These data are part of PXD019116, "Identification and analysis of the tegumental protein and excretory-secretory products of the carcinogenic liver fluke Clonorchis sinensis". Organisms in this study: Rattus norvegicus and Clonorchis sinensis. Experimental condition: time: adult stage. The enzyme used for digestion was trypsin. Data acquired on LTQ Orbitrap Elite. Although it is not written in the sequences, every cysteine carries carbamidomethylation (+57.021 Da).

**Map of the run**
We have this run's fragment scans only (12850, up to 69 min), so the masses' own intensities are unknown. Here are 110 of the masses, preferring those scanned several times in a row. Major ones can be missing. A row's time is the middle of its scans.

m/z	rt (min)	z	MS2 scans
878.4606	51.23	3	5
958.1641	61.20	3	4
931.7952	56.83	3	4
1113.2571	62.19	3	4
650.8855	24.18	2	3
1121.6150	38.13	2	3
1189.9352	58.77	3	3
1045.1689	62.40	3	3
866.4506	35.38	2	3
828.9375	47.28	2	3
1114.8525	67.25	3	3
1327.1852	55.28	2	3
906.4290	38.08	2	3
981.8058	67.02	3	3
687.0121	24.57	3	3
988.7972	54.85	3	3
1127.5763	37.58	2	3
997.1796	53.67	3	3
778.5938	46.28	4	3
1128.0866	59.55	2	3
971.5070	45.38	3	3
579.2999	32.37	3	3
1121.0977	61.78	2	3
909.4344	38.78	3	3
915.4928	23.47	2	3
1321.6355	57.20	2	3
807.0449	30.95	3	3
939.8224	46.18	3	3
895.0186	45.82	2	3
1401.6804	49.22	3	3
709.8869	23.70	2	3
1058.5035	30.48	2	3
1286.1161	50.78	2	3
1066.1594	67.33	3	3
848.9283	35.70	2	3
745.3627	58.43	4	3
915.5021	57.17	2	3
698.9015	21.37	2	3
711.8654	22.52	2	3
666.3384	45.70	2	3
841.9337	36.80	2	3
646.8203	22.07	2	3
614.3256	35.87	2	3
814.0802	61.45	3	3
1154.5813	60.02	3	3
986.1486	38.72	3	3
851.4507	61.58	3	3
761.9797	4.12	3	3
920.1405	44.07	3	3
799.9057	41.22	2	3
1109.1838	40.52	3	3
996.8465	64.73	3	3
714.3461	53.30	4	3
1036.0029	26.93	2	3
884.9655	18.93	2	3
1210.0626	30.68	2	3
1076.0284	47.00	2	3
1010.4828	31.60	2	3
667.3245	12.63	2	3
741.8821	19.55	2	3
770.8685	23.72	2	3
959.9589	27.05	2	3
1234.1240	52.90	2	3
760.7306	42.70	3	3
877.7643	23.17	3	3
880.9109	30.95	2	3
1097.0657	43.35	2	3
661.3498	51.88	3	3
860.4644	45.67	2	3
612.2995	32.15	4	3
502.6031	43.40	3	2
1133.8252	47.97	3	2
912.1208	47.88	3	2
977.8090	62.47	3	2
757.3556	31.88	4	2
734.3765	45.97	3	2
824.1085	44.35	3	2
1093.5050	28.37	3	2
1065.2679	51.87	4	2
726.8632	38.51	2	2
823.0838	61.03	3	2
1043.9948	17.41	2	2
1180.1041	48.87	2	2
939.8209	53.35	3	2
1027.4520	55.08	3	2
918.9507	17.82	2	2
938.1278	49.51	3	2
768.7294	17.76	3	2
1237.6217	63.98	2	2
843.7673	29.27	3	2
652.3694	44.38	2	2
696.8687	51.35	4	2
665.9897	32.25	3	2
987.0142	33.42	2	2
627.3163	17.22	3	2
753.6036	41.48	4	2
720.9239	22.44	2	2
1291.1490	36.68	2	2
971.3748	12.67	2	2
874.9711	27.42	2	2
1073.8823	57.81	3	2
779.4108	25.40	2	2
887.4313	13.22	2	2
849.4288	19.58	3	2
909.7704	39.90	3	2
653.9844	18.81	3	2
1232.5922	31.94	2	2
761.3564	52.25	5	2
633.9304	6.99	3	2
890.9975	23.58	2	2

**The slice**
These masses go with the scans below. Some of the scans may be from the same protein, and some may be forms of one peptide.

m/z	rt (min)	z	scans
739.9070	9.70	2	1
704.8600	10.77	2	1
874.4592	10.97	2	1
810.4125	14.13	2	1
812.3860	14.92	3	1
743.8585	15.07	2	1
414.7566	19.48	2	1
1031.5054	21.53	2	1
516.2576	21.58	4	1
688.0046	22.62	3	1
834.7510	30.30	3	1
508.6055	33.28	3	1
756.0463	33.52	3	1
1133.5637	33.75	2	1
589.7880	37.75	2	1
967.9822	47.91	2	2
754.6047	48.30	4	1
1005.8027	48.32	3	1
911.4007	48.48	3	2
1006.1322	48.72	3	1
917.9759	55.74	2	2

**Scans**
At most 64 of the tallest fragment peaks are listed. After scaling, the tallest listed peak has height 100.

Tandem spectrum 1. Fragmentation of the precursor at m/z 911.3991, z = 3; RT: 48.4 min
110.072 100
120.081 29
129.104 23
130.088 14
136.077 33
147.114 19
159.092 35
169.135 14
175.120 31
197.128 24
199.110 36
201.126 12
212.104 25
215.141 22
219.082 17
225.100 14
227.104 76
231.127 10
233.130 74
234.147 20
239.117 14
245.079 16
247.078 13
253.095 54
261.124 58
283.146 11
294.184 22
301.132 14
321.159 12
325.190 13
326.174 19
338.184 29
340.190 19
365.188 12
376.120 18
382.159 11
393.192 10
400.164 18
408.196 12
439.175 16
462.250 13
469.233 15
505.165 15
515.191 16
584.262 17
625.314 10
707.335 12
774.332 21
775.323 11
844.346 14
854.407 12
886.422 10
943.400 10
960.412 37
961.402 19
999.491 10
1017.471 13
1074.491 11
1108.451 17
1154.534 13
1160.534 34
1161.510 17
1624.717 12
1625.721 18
Best match: PYFWDHFDPETHSIWFCEYR [90%]
From: Elongation factor 1-gamma (CSKR_104441, A0A8T1MFA5)
Ions assigned: 110.072 Imm-H, 233.130 a2, 261.124 b2, 960.412 y6, 159.092 Imm-W, 1160.534 y8, 136.077 Imm-Y, 175.120 y1, 338.184 y2, 120.081 Imm-F, 774.332 y5, 1625.721 y12+i, 400.164 int(DHF), 1108.451 b8, 515.191 int(DHFD), 439.175 int(WDH), 1624.717 y12, 321.159 y2-NH3, 408.196 b3, 943.400 y6-NH3

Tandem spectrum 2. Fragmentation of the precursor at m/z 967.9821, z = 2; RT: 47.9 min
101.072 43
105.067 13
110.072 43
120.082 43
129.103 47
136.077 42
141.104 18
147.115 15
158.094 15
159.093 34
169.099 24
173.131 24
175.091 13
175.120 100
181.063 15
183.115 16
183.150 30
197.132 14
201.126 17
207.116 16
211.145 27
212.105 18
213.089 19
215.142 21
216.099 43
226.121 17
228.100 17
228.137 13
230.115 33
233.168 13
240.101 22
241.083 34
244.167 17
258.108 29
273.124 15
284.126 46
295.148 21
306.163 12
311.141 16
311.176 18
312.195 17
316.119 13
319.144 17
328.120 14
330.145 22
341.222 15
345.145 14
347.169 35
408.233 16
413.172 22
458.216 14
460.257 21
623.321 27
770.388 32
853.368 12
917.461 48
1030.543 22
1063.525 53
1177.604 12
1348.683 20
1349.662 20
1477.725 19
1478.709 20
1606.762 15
Best match: ISQEEGNFIFFYIGDR [99%]
From: Dynein light chain (CSKR_114027, A0A8T1MX12)
Ions assigned: 175.120 y1, 917.461 y7, 120.082 Imm-F, 101.072 Imm-Q, 136.077 Imm-Y, 347.169 y3, 770.388 y6, 623.321 y5, 173.131 a2, 330.145 y3-NH3, 1030.543 y8, 460.257 y4, 1348.683 y11, 1477.725 y12, 311.176 b3-H2O, 201.126 b2, 319.144 int(GNF), 408.233 int(FIF), 183.115 b2-H2O, 158.094 y1-NH3, 273.124 y2-NH3, 1606.762 y13, 345.145 int(SQE), 316.119 int(EEG), 1177.604 y9

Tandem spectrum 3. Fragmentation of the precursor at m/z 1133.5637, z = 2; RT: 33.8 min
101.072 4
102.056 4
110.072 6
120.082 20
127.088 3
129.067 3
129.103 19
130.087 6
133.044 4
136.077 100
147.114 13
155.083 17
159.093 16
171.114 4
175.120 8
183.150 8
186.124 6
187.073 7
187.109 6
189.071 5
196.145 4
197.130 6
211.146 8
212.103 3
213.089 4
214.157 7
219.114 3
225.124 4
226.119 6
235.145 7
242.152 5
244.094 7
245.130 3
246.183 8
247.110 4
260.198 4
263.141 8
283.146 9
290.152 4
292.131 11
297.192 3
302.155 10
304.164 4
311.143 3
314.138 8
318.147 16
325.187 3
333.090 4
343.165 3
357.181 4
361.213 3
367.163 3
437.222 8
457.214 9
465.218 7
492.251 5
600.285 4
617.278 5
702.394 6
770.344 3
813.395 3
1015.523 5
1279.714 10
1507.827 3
Best match: GAYFPGYFYGKPDTPIMDVK [85%]; else anything else [15%]
From: F-type H+-transporting ATPase subunit f (CLF_100546, G7Y3P8)
Ions assigned: 136.077 Imm-Y, 120.082 Imm-F, 129.103 y1-H2O, 318.147 int(PGY), 147.114 y1, 292.131 b3, 302.155 int(FPG), 457.214 int(PIMD), 314.138 int(PDT), 246.183 y2, 465.218 int(YFPG), 130.087 y1-NH3, 702.394 y6, 1015.523 y9, 492.251 y4, 101.072 a2, 129.067 b2, 361.213 y3

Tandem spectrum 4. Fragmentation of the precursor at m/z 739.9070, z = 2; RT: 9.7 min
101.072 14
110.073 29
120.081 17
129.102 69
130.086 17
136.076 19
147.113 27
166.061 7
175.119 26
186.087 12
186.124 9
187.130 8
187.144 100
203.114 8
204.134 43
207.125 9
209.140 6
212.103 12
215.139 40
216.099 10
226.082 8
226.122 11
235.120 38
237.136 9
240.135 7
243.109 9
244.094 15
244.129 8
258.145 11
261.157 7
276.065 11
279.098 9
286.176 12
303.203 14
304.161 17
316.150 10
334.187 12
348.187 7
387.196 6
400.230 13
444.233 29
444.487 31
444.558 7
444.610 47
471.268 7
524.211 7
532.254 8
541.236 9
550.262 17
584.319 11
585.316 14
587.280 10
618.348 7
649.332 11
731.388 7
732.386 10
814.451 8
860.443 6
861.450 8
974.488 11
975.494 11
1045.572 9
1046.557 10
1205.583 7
Best match: TIANQPHVSEVVGK [80%]; else anything else [20%]
From: Elongation factor 1-gamma (CSKR_104441, A0A8T1MFA5), if the peptide is right
Ions assigned: 187.144 a2, 129.102 y1-H2O, 204.134 y2, 215.139 b2, 110.073 Imm-H, 147.113 y1, 130.086 y1-NH3, 550.262 int(PHVSE), 101.072 Imm-Q, 303.203 y3, 286.176 b3, 334.187 int(PHV), 649.332 int(PHVSEV), 316.150 int(VSE), 186.124 y2-H2O, 861.450 b8, 618.348 y6, 731.388 precursor-NH3²⁺

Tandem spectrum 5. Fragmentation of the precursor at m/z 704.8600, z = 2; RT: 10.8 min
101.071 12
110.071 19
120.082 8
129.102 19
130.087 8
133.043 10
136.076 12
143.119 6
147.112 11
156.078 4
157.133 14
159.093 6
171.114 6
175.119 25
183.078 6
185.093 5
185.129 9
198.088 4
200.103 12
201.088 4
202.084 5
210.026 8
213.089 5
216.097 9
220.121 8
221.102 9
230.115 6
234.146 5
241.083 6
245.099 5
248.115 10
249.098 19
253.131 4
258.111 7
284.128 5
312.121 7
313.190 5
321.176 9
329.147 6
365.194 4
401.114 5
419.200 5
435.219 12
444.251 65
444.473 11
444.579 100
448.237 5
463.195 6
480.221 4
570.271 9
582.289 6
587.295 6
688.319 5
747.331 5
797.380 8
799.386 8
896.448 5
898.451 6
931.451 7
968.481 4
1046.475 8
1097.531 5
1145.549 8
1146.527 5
Best match: LAQEAVSQFNSSK [99%]
From: Dynein light chain (CSKR_114027, A0A8T1MX12)
Ions assigned: 129.102 y1-H2O, 157.133 a2, 101.071 Imm-Q, 435.219 y4, 147.112 y1, 185.129 b2, 321.176 y3, 130.087 y1-NH3, 120.082 Imm-F, 797.380 y7, 582.289 y5, 896.448 y8, 313.190 b3, 234.146 y2

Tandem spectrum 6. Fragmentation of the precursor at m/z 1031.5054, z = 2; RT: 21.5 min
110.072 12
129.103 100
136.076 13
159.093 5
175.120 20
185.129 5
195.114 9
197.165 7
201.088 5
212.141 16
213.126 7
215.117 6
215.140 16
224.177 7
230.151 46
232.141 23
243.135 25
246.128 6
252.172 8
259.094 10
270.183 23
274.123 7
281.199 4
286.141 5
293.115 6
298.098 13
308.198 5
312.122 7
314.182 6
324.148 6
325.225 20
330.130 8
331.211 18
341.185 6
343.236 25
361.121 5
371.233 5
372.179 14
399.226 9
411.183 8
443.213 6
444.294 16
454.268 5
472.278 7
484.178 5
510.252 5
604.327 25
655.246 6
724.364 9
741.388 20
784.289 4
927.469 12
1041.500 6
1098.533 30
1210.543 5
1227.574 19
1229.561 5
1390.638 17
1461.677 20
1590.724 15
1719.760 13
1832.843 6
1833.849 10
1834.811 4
Best match: TKLEEAYEGNWHCIVGR [99%]
From: Dynein light chain (CSKR_114027, A0A8T1MX12)
Ions assigned: 230.151 b2, 1098.533 y9, 243.135 int(LE), 343.236 b3, 604.327 y5, 270.183 int(IVG), 232.141 y2, 325.225 b3-H2O, 175.120 y1, 741.388 y6, 1461.677 y12, 1227.574 y10, 331.211 y3, 1390.638 y11, 215.140 int(LE-CO), 444.294 y4, 212.141 b2-H2O, 1590.724 y13, 372.179 int(LEE), 1719.760 y14, 136.076 Imm-Y, 298.098 int(HC), 110.072 Imm-H, 927.469 y7, 1833.849 y15+i, 259.094 int(EE), 724.364 y6-NH3, 330.130 int(EEA), 411.183 int(HCI), 472.278 b4, 312.122 int(EEA-H2O), 274.123 int(CI), 213.126 b2-NH3, 1832.843 y15, 246.128 int(CI-CO), 1041.500 y8, 443.213 int(LEEA), 324.148 int(WH), 215.117 y2-NH3, 293.115 int(YE), 314.182 y3-NH3, 484.178 int(WHC), 371.233 int(KLE), 510.252 int(HCIV), 159.093 Imm-W, 454.268 b4-H2O, 1210.543 y10-NH3, 201.088 int(EA)

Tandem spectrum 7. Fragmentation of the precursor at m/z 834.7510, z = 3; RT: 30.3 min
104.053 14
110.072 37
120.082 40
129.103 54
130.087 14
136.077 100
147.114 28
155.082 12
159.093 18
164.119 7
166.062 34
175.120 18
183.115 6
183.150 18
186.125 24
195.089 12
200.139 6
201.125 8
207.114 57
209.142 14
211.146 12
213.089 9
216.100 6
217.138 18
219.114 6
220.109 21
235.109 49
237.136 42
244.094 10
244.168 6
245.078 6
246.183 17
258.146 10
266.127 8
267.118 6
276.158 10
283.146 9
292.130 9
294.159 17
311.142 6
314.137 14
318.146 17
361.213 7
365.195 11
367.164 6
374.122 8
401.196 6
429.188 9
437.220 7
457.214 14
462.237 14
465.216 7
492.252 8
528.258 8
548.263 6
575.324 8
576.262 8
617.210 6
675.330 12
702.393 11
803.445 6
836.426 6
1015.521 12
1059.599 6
Compared with scan 3, the neutral mass is about 236.12 Da heavier. The peaks in common include that scan's y1, y2, y3, y4, y6 and y9. Moved by the same mass: scan 3's b2 to 365.195 (b4 here), b3 to 528.258 (b5 here).
Best match: VHGAYFPGYFYGKPDTPIMDVK [99%]
From: F-type H+-transporting ATPase subunit f (CLF_100546, G7Y3P8)
Ions assigned: 136.077 Imm-Y, 129.103 y1-H2O, 237.136 b2, 120.082 Imm-F, 110.072 Imm-H, 147.114 y1, 318.146 int(PGY), 246.183 y2, 294.159 b3, 457.214 int(PIMD), 130.087 y1-NH3, 104.053 Imm-M, 209.142 a2, 314.137 int(PDT), 1015.521 y9, 675.330 b6, 365.195 b4, 702.393 y6, 429.188 int(HGAY), 292.130 int(GAY), 492.252 y4, 528.258 b5, 266.127 int(HGA), 465.216 int(YFPG), 361.213 y3, 803.445 y7

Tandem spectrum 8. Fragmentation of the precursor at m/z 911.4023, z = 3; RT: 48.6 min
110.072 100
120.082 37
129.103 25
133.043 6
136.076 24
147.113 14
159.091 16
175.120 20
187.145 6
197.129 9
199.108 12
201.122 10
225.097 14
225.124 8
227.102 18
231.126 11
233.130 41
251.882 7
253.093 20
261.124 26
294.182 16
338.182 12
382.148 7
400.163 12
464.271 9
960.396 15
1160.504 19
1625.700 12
Same precursor as scan 1 and at about the same time. Recurring here: that scan's b2, y1, y2 and y6.
Best match: PYFWDHFDPETHSIWFCEYR [90%]
From: Elongation factor 1-gamma (CSKR_104441, A0A8T1MFA5)
Ions assigned: 110.072 Imm-H, 233.130 a2, 120.082 Imm-F, 261.124 b2, 136.076 Imm-Y, 175.120 y1, 253.093 int(DH), 1160.504 y8, 227.102 int(PE), 159.091 Imm-W, 960.396 y6, 225.097 int(HS), 199.108 int(PE-CO), 400.163 int(DHF), 338.182 y2, 201.122 int(SI), 133.043 Imm-C(cam)

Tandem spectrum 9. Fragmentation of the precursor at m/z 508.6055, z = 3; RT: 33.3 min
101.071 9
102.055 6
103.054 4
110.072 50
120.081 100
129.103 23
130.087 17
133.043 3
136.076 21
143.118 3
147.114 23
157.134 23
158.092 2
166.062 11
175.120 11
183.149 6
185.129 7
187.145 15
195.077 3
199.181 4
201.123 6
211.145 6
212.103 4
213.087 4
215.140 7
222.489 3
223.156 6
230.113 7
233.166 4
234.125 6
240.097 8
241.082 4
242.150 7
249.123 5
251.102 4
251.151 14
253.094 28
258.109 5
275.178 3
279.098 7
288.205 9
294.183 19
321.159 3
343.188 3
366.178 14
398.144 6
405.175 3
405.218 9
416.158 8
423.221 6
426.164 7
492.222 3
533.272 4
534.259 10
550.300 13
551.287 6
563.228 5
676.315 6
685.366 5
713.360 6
Best match: ALIHDYFLQEFK [99%]
From: Elongation factor 1-gamma (CSKR_104441, A0A8T1MFA5)
Ions assigned: 120.081 Imm-F, 110.072 Imm-H, 253.094 int(HD), 129.103 y1-H2O, 157.134 a2, 147.114 y1, 136.076 Imm-Y, 294.183 y2, 130.087 y1-NH3, 251.151 int(IH), 366.178 int(IHD), 550.300 b5, 534.259 y4-NH3, 101.071 Imm-Q, 405.218 y3-H2O, 416.158 int(HDY), 240.097 int(QE-H2O), 230.113 int(QE-CO), 426.164 int(DYF), 242.150 int(LQ), 185.129 b2, 279.098 int(DY), 713.360 b6, 551.287 y4, 223.156 int(IH-CO), 102.055 Imm-E, 423.221 y3, 563.228 int(HDYF), 685.366 a6, 258.109 int(QE), 533.272 y4-H2O, 251.102 int(DY-CO), 405.175 int(QEF)

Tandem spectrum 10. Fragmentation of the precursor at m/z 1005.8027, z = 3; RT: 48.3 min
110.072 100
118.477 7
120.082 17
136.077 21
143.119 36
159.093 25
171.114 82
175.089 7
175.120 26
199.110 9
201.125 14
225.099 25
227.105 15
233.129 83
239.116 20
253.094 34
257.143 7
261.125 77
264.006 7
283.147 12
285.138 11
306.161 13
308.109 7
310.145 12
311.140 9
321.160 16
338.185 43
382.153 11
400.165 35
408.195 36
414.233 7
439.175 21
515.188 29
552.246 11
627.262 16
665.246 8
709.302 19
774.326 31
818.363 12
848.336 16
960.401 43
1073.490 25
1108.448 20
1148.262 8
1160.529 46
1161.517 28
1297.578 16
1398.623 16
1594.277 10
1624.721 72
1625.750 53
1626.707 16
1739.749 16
Relative to scan 8, the neutral mass is about 283.20 Da heavier. The peaks in common include that scan's y1, y2, y6 and y8.
Best match: VAIPYFWDHFDPETHSIWFCEYR [99%]
From: Elongation factor 1-gamma (CSKR_104441, A0A8T1MFA5)
Ions assigned: 110.072 Imm-H, 233.129 int(PY-CO), 171.114 b2, 261.125 int(PY), 1624.721 y12, 1160.529 y8, 338.185 y2, 960.401 y6, 143.119 a2, 408.195 int(PYF), 400.165 int(DHF), 253.094 int(DH), 774.326 y5, 515.188 int(DHFD), 175.120 y1, 159.093 Imm-W, 225.099 int(HS), 1073.490 y7, 136.077 Imm-Y, 439.175 int(WDH), 239.116 int(TH), 709.302 int(PYFWD), 120.082 Imm-F, 627.262 y4, 321.160 y2-NH3, 1398.623 y10, 1739.749 y13, 1297.578 y9, 227.105 int(PE), 201.125 int(SI), 283.147 int(YF-CO), 552.246 int(PETHS), 285.138 int(HF), 199.110 int(PE-CO), 311.140 int(YF), 308.109 int(FC), 257.143 int(HF-CO)

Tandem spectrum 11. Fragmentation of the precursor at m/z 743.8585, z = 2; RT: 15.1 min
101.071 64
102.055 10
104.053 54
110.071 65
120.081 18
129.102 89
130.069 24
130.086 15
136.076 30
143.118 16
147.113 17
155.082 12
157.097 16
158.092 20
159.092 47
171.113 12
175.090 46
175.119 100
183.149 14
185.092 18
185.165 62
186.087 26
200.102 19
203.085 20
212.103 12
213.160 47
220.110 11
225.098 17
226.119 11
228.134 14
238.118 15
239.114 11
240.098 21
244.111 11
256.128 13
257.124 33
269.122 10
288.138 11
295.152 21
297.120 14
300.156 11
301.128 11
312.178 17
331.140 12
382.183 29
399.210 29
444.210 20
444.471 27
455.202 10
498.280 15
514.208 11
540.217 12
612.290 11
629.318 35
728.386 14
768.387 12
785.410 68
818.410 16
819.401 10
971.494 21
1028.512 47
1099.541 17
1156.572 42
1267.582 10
Best match: MAQGAGWGVMVSHR [99%]
From: Enolase (CSKR_100503, A0A8T1M165)
Ions assigned: 175.119 y1, 129.102 int(GV-CO), 785.410 y7, 110.071 Imm-H, 101.071 Imm-Q, 104.053 Imm-M, 159.092 Imm-W, 1028.512 y9, 175.090 a2, 1156.572 y11, 629.318 y5, 257.124 int(AQG), 382.183 y3-NH3, 399.210 y3, 186.087 int(QG), 295.152 y2-NH3, 971.494 y8, 203.085 b2, 158.092 y1-NH3, 200.102 int(AQ), 312.178 y2, 225.098 int(SH), 1099.541 y10, 157.097 int(GV), 498.280 y4, 728.386 y6, 768.387 y7-NH3, 331.140 b3, 612.290 y5-NH3, 301.128 int(GWG), 288.138 int(GVM)

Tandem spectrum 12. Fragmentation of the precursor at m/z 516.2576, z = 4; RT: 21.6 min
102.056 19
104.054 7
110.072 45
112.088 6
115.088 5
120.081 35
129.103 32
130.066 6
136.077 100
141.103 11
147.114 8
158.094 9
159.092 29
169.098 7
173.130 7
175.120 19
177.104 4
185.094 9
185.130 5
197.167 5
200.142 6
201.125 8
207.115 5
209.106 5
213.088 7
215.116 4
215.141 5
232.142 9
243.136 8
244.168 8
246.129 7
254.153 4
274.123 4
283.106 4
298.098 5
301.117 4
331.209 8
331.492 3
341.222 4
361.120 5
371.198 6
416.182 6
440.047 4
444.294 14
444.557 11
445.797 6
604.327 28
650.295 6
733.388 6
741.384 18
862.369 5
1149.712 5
Same neutral mass as scan 6, in a different charge state and at about the same time. Recurring here: scan 6's y1, y2, y3, y4, y5 and y6.
Best match: TKLEEAYEGNWHCIVGR [90%]
From: Dynein light chain (CSKR_114027, A0A8T1MX12)
Ions assigned: 136.077 Imm-Y, 110.072 Imm-H, 159.092 Imm-W, 604.327 y5, 175.120 y1, 102.056 Imm-E, 741.384 y6, 444.294 y4, 158.094 y1-NH3, 232.142 y2, 243.136 int(LE), 331.209 y3, 246.129 int(CI-CO), 371.198 y6²⁺, 112.088 Imm-R-NH3, 215.141 int(LE-CO), 298.098 int(HC), 274.123 int(CI), 301.117 int(EGN), 283.106 int(EGN-H2O), 215.116 y2-NH3

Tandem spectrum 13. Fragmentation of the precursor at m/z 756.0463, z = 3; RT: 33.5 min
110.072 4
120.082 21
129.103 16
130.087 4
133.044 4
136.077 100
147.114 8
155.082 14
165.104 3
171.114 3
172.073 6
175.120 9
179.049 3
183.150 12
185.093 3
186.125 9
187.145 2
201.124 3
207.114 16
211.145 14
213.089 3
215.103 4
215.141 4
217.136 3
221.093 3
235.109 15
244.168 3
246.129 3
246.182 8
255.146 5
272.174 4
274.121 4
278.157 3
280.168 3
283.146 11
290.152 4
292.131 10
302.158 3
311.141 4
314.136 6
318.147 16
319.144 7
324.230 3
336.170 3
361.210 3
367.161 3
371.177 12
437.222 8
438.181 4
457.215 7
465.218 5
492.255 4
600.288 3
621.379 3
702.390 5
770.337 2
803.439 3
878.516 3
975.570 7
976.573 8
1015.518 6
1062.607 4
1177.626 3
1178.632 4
The same neutral mass as scan 3, at another charge and at about the same time. Shared peaks include that scan's b3, y1, y2, y3, y4, y6 and y9.
Best match: GAYFPGYFYGKPDTPIMDVK [90%]
From: F-type H+-transporting ATPase subunit f (CLF_100546, G7Y3P8)
Ions assigned: 136.077 Imm-Y, 120.082 Imm-F, 129.103 y1-H2O, 318.147 int(PGY), 292.131 b3, 147.114 y1, 246.182 y2, 457.215 int(PIMD), 314.136 int(PDT), 1015.518 y9, 702.390 y6, 465.218 int(YFPG), 130.087 y1-NH3, 274.121 b3-H2O, 492.255 y4, 361.210 y3, 803.439 y7

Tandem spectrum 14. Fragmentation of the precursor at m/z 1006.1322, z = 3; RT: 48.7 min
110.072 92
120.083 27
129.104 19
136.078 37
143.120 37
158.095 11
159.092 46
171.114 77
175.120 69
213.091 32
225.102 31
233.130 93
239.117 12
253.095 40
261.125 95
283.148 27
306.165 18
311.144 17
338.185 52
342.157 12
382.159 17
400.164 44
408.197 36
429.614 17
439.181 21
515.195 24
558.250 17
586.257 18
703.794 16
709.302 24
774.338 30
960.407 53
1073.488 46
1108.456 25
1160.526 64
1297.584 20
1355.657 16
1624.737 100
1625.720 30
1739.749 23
Best match: VAIPYFWDHFDPETHSIWFCEYR as its M+1 isotope [90%]
From: Elongation factor 1-gamma (CSKR_104441, A0A8T1MFA5)
Ions assigned: 1624.737 y12, 261.125 int(PY), 233.130 int(PY-CO), 110.072 Imm-H, 171.114 b2, 175.120 y1, 1160.526 y8, 960.407 y6, 338.185 y2, 1073.488 y7, 159.092 Imm-W, 400.164 int(DHF), 253.095 int(DH), 136.078 Imm-Y, 143.120 a2, 408.197 int(PYF), 225.102 int(HS), 774.338 y5, 283.148 int(YF-CO), 120.083 Imm-F, 515.195 int(DHFD), 709.302 int(PYFWD), 1739.749 y13, 1297.584 y9, 311.144 int(YF), 239.117 int(TH), 158.095 y1-NH3

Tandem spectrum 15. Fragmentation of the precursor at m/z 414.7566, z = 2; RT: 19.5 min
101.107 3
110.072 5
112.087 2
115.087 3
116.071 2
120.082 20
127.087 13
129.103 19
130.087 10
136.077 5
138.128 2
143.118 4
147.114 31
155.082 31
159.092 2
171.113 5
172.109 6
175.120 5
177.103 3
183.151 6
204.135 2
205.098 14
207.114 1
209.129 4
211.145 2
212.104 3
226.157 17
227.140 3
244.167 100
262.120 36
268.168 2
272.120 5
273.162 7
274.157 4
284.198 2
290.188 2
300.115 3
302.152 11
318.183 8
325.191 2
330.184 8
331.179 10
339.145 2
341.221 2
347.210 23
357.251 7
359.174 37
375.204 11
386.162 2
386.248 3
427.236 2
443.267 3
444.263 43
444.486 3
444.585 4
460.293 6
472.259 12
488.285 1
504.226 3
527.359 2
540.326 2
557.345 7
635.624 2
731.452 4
Best match: PGFGLLPK [99%]
From: F-type H+-transporting ATPase subunit f (CLF_100546, G7Y3P8)
Ions assigned: 244.167 y2, 444.263 a5, 359.174 b4, 262.120 int(GFG), 147.114 y1, 155.082 b2, 120.082 Imm-F, 129.103 y1-H2O, 226.157 y2-H2O, 205.098 int(GF), 127.087 a2, 472.259 b5, 375.204 int(GFGL), 302.152 b3, 130.087 y1-NH3, 331.179 a4, 318.183 int(FGL), 357.251 y3, 183.151 int(LP-CO), 171.113 int(GL), 274.157 a3, 731.452 y7, 143.118 int(GL-CO), 227.140 y2-NH3, 177.103 int(GF-CO), 101.107 Imm-K, 211.145 int(LP), 527.359 y5, 284.198 int(GLL)

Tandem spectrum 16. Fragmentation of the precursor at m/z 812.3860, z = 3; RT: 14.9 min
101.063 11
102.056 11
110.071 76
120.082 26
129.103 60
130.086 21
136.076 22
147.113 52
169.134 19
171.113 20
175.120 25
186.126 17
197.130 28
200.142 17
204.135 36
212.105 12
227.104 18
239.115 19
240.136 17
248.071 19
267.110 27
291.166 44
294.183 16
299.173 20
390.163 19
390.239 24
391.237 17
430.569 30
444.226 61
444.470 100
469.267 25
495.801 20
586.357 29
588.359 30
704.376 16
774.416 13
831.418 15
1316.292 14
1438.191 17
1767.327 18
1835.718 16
Best match: unknown

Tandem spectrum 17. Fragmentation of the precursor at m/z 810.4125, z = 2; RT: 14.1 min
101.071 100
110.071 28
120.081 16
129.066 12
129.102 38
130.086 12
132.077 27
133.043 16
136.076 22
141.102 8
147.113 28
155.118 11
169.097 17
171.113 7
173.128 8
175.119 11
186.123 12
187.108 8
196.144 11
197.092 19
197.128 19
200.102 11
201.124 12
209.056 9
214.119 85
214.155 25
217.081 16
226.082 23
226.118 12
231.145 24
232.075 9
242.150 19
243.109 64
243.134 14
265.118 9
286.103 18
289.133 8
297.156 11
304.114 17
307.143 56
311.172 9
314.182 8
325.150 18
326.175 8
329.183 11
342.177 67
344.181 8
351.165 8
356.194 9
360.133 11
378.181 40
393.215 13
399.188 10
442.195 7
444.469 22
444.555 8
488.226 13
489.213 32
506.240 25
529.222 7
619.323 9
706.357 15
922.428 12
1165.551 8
Best match: VNQIGSVSESIQACK [99%]
From: Enolase (CSKR_100503, A0A8T1M165)
Ions assigned: 101.071 Imm-Q, 214.119 b2, 342.177 b3, 307.143 y2, 378.181 y3, 129.102 y1-H2O, 489.213 y4-NH3, 147.113 y1, 506.240 y4, 197.092 b2-NH3, 325.150 b3-NH3, 286.103 int(SES-H2O), 304.114 int(SES), 133.043 Imm-C(cam), 706.357 y6, 488.226 y4-H2O, 186.123 a2, 922.428 y8, 130.086 y1-NH3, 329.183 int(SIQ), 360.133 int(QAC), 619.323 y5, 311.172 int(SIQ-H2O), 356.194 int(NQI), 314.182 a3, 1165.551 y11, 289.133 y2-H2O

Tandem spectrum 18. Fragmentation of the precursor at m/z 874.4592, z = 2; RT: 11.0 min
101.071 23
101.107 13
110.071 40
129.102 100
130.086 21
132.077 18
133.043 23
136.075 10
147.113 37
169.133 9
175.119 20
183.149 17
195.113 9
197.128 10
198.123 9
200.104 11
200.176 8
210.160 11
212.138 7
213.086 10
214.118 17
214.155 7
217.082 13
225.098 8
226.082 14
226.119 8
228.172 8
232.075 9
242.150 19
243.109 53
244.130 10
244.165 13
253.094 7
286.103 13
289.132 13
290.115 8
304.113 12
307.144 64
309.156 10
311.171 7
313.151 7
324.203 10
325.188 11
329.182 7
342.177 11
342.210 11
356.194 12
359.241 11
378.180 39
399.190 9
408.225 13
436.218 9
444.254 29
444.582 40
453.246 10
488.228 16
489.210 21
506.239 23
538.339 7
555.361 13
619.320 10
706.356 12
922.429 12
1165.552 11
Against scan 17, the neutral mass is about 128.09 Da heavier. The peaks in common include that scan's y1, y2, y3, y4, y5, y6, y8 and y11. Moved by the same mass: that scan's b2 to 342.210 (b3 here).
Best match: KVNQIGSVSESIQACK [99%]
From: Enolase (CSKR_100503, A0A8T1M165)
Ions assigned: 129.102 y1-H2O, 307.144 y2, 378.180 y3, 147.113 y1, 133.043 Imm-C(cam), 101.071 Imm-Q, 506.239 y4, 130.086 y1-NH3, 489.210 y4-NH3, 488.228 y4-H2O, 289.132 y2-H2O, 286.103 int(SES-H2O), 101.107 a1, 922.429 y8, 706.356 y6, 304.113 int(SES), 356.194 int(NQI), 342.210 b3, 210.160 b2-H2O, 325.188 b3-NH3, 1165.552 y11, 342.177 int(VNQ), 619.320 y5, 324.203 b3-H2O, 244.130 int(GSV), 453.246 b4-NH3, 226.119 int(GSV-H2O), 228.172 b2, 200.176 a2, 290.115 y2-NH3, 311.171 int(SIQ-H2O), 329.182 int(SIQ)

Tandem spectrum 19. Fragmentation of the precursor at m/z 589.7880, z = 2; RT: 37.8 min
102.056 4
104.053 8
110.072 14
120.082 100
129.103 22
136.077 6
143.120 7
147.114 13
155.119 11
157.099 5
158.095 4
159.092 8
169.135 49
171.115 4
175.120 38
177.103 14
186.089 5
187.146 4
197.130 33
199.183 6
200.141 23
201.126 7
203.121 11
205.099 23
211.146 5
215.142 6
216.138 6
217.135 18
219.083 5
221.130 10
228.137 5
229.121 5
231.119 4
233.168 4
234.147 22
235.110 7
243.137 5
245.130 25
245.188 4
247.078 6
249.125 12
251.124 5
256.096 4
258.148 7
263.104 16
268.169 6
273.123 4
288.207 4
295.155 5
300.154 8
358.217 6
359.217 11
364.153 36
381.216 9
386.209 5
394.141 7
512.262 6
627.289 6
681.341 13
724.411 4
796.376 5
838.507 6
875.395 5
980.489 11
Best match: FGVTFDMFSK [99%]
From: Glutathione peroxidase (PHGPx1, A0SWV9)
Ions assigned: 120.082 Imm-F, 364.153 int(TFD), 205.099 b2, 234.147 y2, 129.103 y1-H2O, 177.103 a2, 147.114 y1, 381.216 y3, 104.053 Imm-M, 258.148 int(GVT), 216.138 y2-H2O, 627.289 y5, 512.262 y4, 875.395 y7

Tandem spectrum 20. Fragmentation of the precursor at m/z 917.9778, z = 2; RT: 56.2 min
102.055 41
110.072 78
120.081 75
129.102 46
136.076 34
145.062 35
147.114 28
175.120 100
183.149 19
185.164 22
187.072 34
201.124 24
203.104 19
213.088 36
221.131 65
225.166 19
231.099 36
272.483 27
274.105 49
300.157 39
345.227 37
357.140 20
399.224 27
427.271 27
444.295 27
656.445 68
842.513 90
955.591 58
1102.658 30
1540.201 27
Best match: SGETEDNFIADLVVGLR [99%]
From: Enolase (CSKR_100503, A0A8T1M165)
Ions assigned: 175.120 y1, 842.513 y8, 120.081 Imm-F, 656.445 y6, 955.591 y9, 274.105 b3, 102.055 Imm-E, 300.157 int(IAD), 345.227 y3, 231.099 int(ET), 213.088 int(ET-H2O), 145.062 b2, 187.072 int(GE), 1102.658 y10, 444.295 y4, 427.271 y4-NH3, 399.224 int(ADLV), 357.140 b4-H2O, 203.104 int(ET-CO)

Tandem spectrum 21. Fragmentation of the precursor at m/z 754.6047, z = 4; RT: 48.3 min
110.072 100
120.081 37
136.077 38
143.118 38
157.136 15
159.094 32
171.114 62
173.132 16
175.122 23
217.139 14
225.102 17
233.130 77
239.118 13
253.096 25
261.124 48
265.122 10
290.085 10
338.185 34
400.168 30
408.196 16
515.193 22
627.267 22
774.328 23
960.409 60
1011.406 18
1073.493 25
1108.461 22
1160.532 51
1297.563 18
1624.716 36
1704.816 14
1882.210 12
Same neutral mass as scan 10, at another charge and at about the same time. The peaks in common include that scan's y2, y4, y5, y6, y7, y8, y9 and y12.
Best match: VAIPYFWDHFDPETHSIWFCEYR [90%]
From: Elongation factor 1-gamma (CSKR_104441, A0A8T1MFA5)
Ions assigned: 110.072 Imm-H, 233.130 int(PY-CO), 171.114 b2, 960.409 y6, 1160.532 y8, 261.124 int(PY), 136.077 Imm-Y, 143.118 a2, 120.081 Imm-F, 1624.716 y12, 338.185 y2, 159.094 Imm-W, 1073.493 y7, 253.096 int(DH), 175.122 y1, 774.328 y5, 515.193 int(DHFD), 627.267 y4, 1297.563 y9, 408.196 int(PYF), 239.118 int(TH)

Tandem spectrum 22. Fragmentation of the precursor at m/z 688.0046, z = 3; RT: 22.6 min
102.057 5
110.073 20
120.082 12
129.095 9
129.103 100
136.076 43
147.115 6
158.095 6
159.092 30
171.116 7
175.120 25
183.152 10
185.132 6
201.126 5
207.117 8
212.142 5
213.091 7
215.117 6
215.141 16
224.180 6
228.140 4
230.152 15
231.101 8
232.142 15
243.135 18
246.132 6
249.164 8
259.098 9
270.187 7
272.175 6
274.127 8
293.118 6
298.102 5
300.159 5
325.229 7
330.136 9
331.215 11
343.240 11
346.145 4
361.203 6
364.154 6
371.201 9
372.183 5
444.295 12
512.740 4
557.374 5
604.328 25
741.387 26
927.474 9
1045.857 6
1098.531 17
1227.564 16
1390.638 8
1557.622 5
The same neutral mass as scan 6, at another charge. The peaks in common include that scan's y3, y4, y5, y6, y7, y9, y10 and y11.
Best match: TKLEEAYEGNWHCIVGR [99%]
From: Dynein light chain (CSKR_114027, A0A8T1MX12)
Ions assigned: 136.076 Imm-Y, 159.092 Imm-W, 741.387 y6, 604.328 y5, 175.120 y1, 110.073 Imm-H, 243.135 int(LE), 1098.531 y9, 215.141 int(LE-CO), 1227.564 y10, 230.152 b2, 232.142 y2, 444.295 y4, 331.215 y3, 343.240 b3, 371.201 y6²⁺, 927.474 y7, 1390.638 y11, 325.229 b3-H2O, 364.154 int(EAY), 215.117 y2-NH3, 158.095 y1-NH3, 102.057 Imm-E, 212.142 b2-H2O, 512.740 y8-NH3²⁺, 346.145 int(EAY-H2O)

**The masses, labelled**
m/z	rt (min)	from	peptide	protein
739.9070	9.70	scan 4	TIANQPHVSEVVGK (uncertain)	Elongation factor 1-gamma (A0A8T1MFA5), if the peptide is right
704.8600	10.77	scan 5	LAQEAVSQFNSSK	Dynein light chain (A0A8T1MX12)
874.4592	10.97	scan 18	KVNQIGSVSESIQACK	Enolase (A0A8T1M165)
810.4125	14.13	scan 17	VNQIGSVSESIQACK	Enolase (A0A8T1M165)
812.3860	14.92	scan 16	not assigned	-
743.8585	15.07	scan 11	MAQGAGWGVMVSHR	Enolase (A0A8T1M165)
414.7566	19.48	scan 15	PGFGLLPK	F-type H+-transporting ATPase subunit f (G7Y3P8)
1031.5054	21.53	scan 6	TKLEEAYEGNWHCIVGR	Dynein light chain (A0A8T1MX12)
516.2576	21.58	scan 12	TKLEEAYEGNWHCIVGR	Dynein light chain (A0A8T1MX12)
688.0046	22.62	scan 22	TKLEEAYEGNWHCIVGR	Dynein light chain (A0A8T1MX12)
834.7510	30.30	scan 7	VHGAYFPGYFYGKPDTPIMDVK	F-type H+-transporting ATPase subunit f (G7Y3P8)
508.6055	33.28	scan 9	ALIHDYFLQEFK	Elongation factor 1-gamma (A0A8T1MFA5)
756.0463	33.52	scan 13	GAYFPGYFYGKPDTPIMDVK	F-type H+-transporting ATPase subunit f (G7Y3P8)
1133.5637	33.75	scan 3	GAYFPGYFYGKPDTPIMDVK	F-type H+-transporting ATPase subunit f (G7Y3P8)
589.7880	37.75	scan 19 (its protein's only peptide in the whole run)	FGVTFDMFSK	PHGPx1 (rests on one peptide)
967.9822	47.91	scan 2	ISQEEGNFIFFYIGDR	Dynein light chain (A0A8T1MX12)
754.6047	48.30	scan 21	VAIPYFWDHFDPETHSIWFCEYR	Elongation factor 1-gamma (A0A8T1MFA5)
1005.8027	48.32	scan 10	VAIPYFWDHFDPETHSIWFCEYR	Elongation factor 1-gamma (A0A8T1MFA5)
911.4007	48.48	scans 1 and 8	PYFWDHFDPETHSIWFCEYR	Elongation factor 1-gamma (A0A8T1MFA5)
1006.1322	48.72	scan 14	VAIPYFWDHFDPETHSIWFCEYR as its M+1 isotope	Elongation factor 1-gamma (A0A8T1MFA5)
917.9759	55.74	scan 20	SGETEDNFIADLVVGLR	Enolase (A0A8T1M165)

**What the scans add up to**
- Scans 1, 8, 9, 10, 14 and 21: 3 peptides of Elongation factor 1-gamma (CSKR_104441, A0A8T1MFA5). These scans cover residues 291-313 and 397-408 of its 419 residues. Scan 4 may belong here too.
- Scans 2, 5, 6, 12 and 22: 3 peptides of Dynein light chain (CSKR_114027, A0A8T1MX12). These scans cover residues 24-36, 44-60 and 66-81 of its 89 residues.
- Scans 3, 7, 13 and 15: 3 peptides of F-type H+-transporting ATPase subunit f (CLF_100546, G7Y3P8). These scans cover residues 111-118 and 124-145 of its 217 residues.
- Scans 11, 17, 18 and 20: 4 peptides of Enolase (CSKR_100503, A0A8T1M165). These scans cover residues 343-389 of its 431 residues.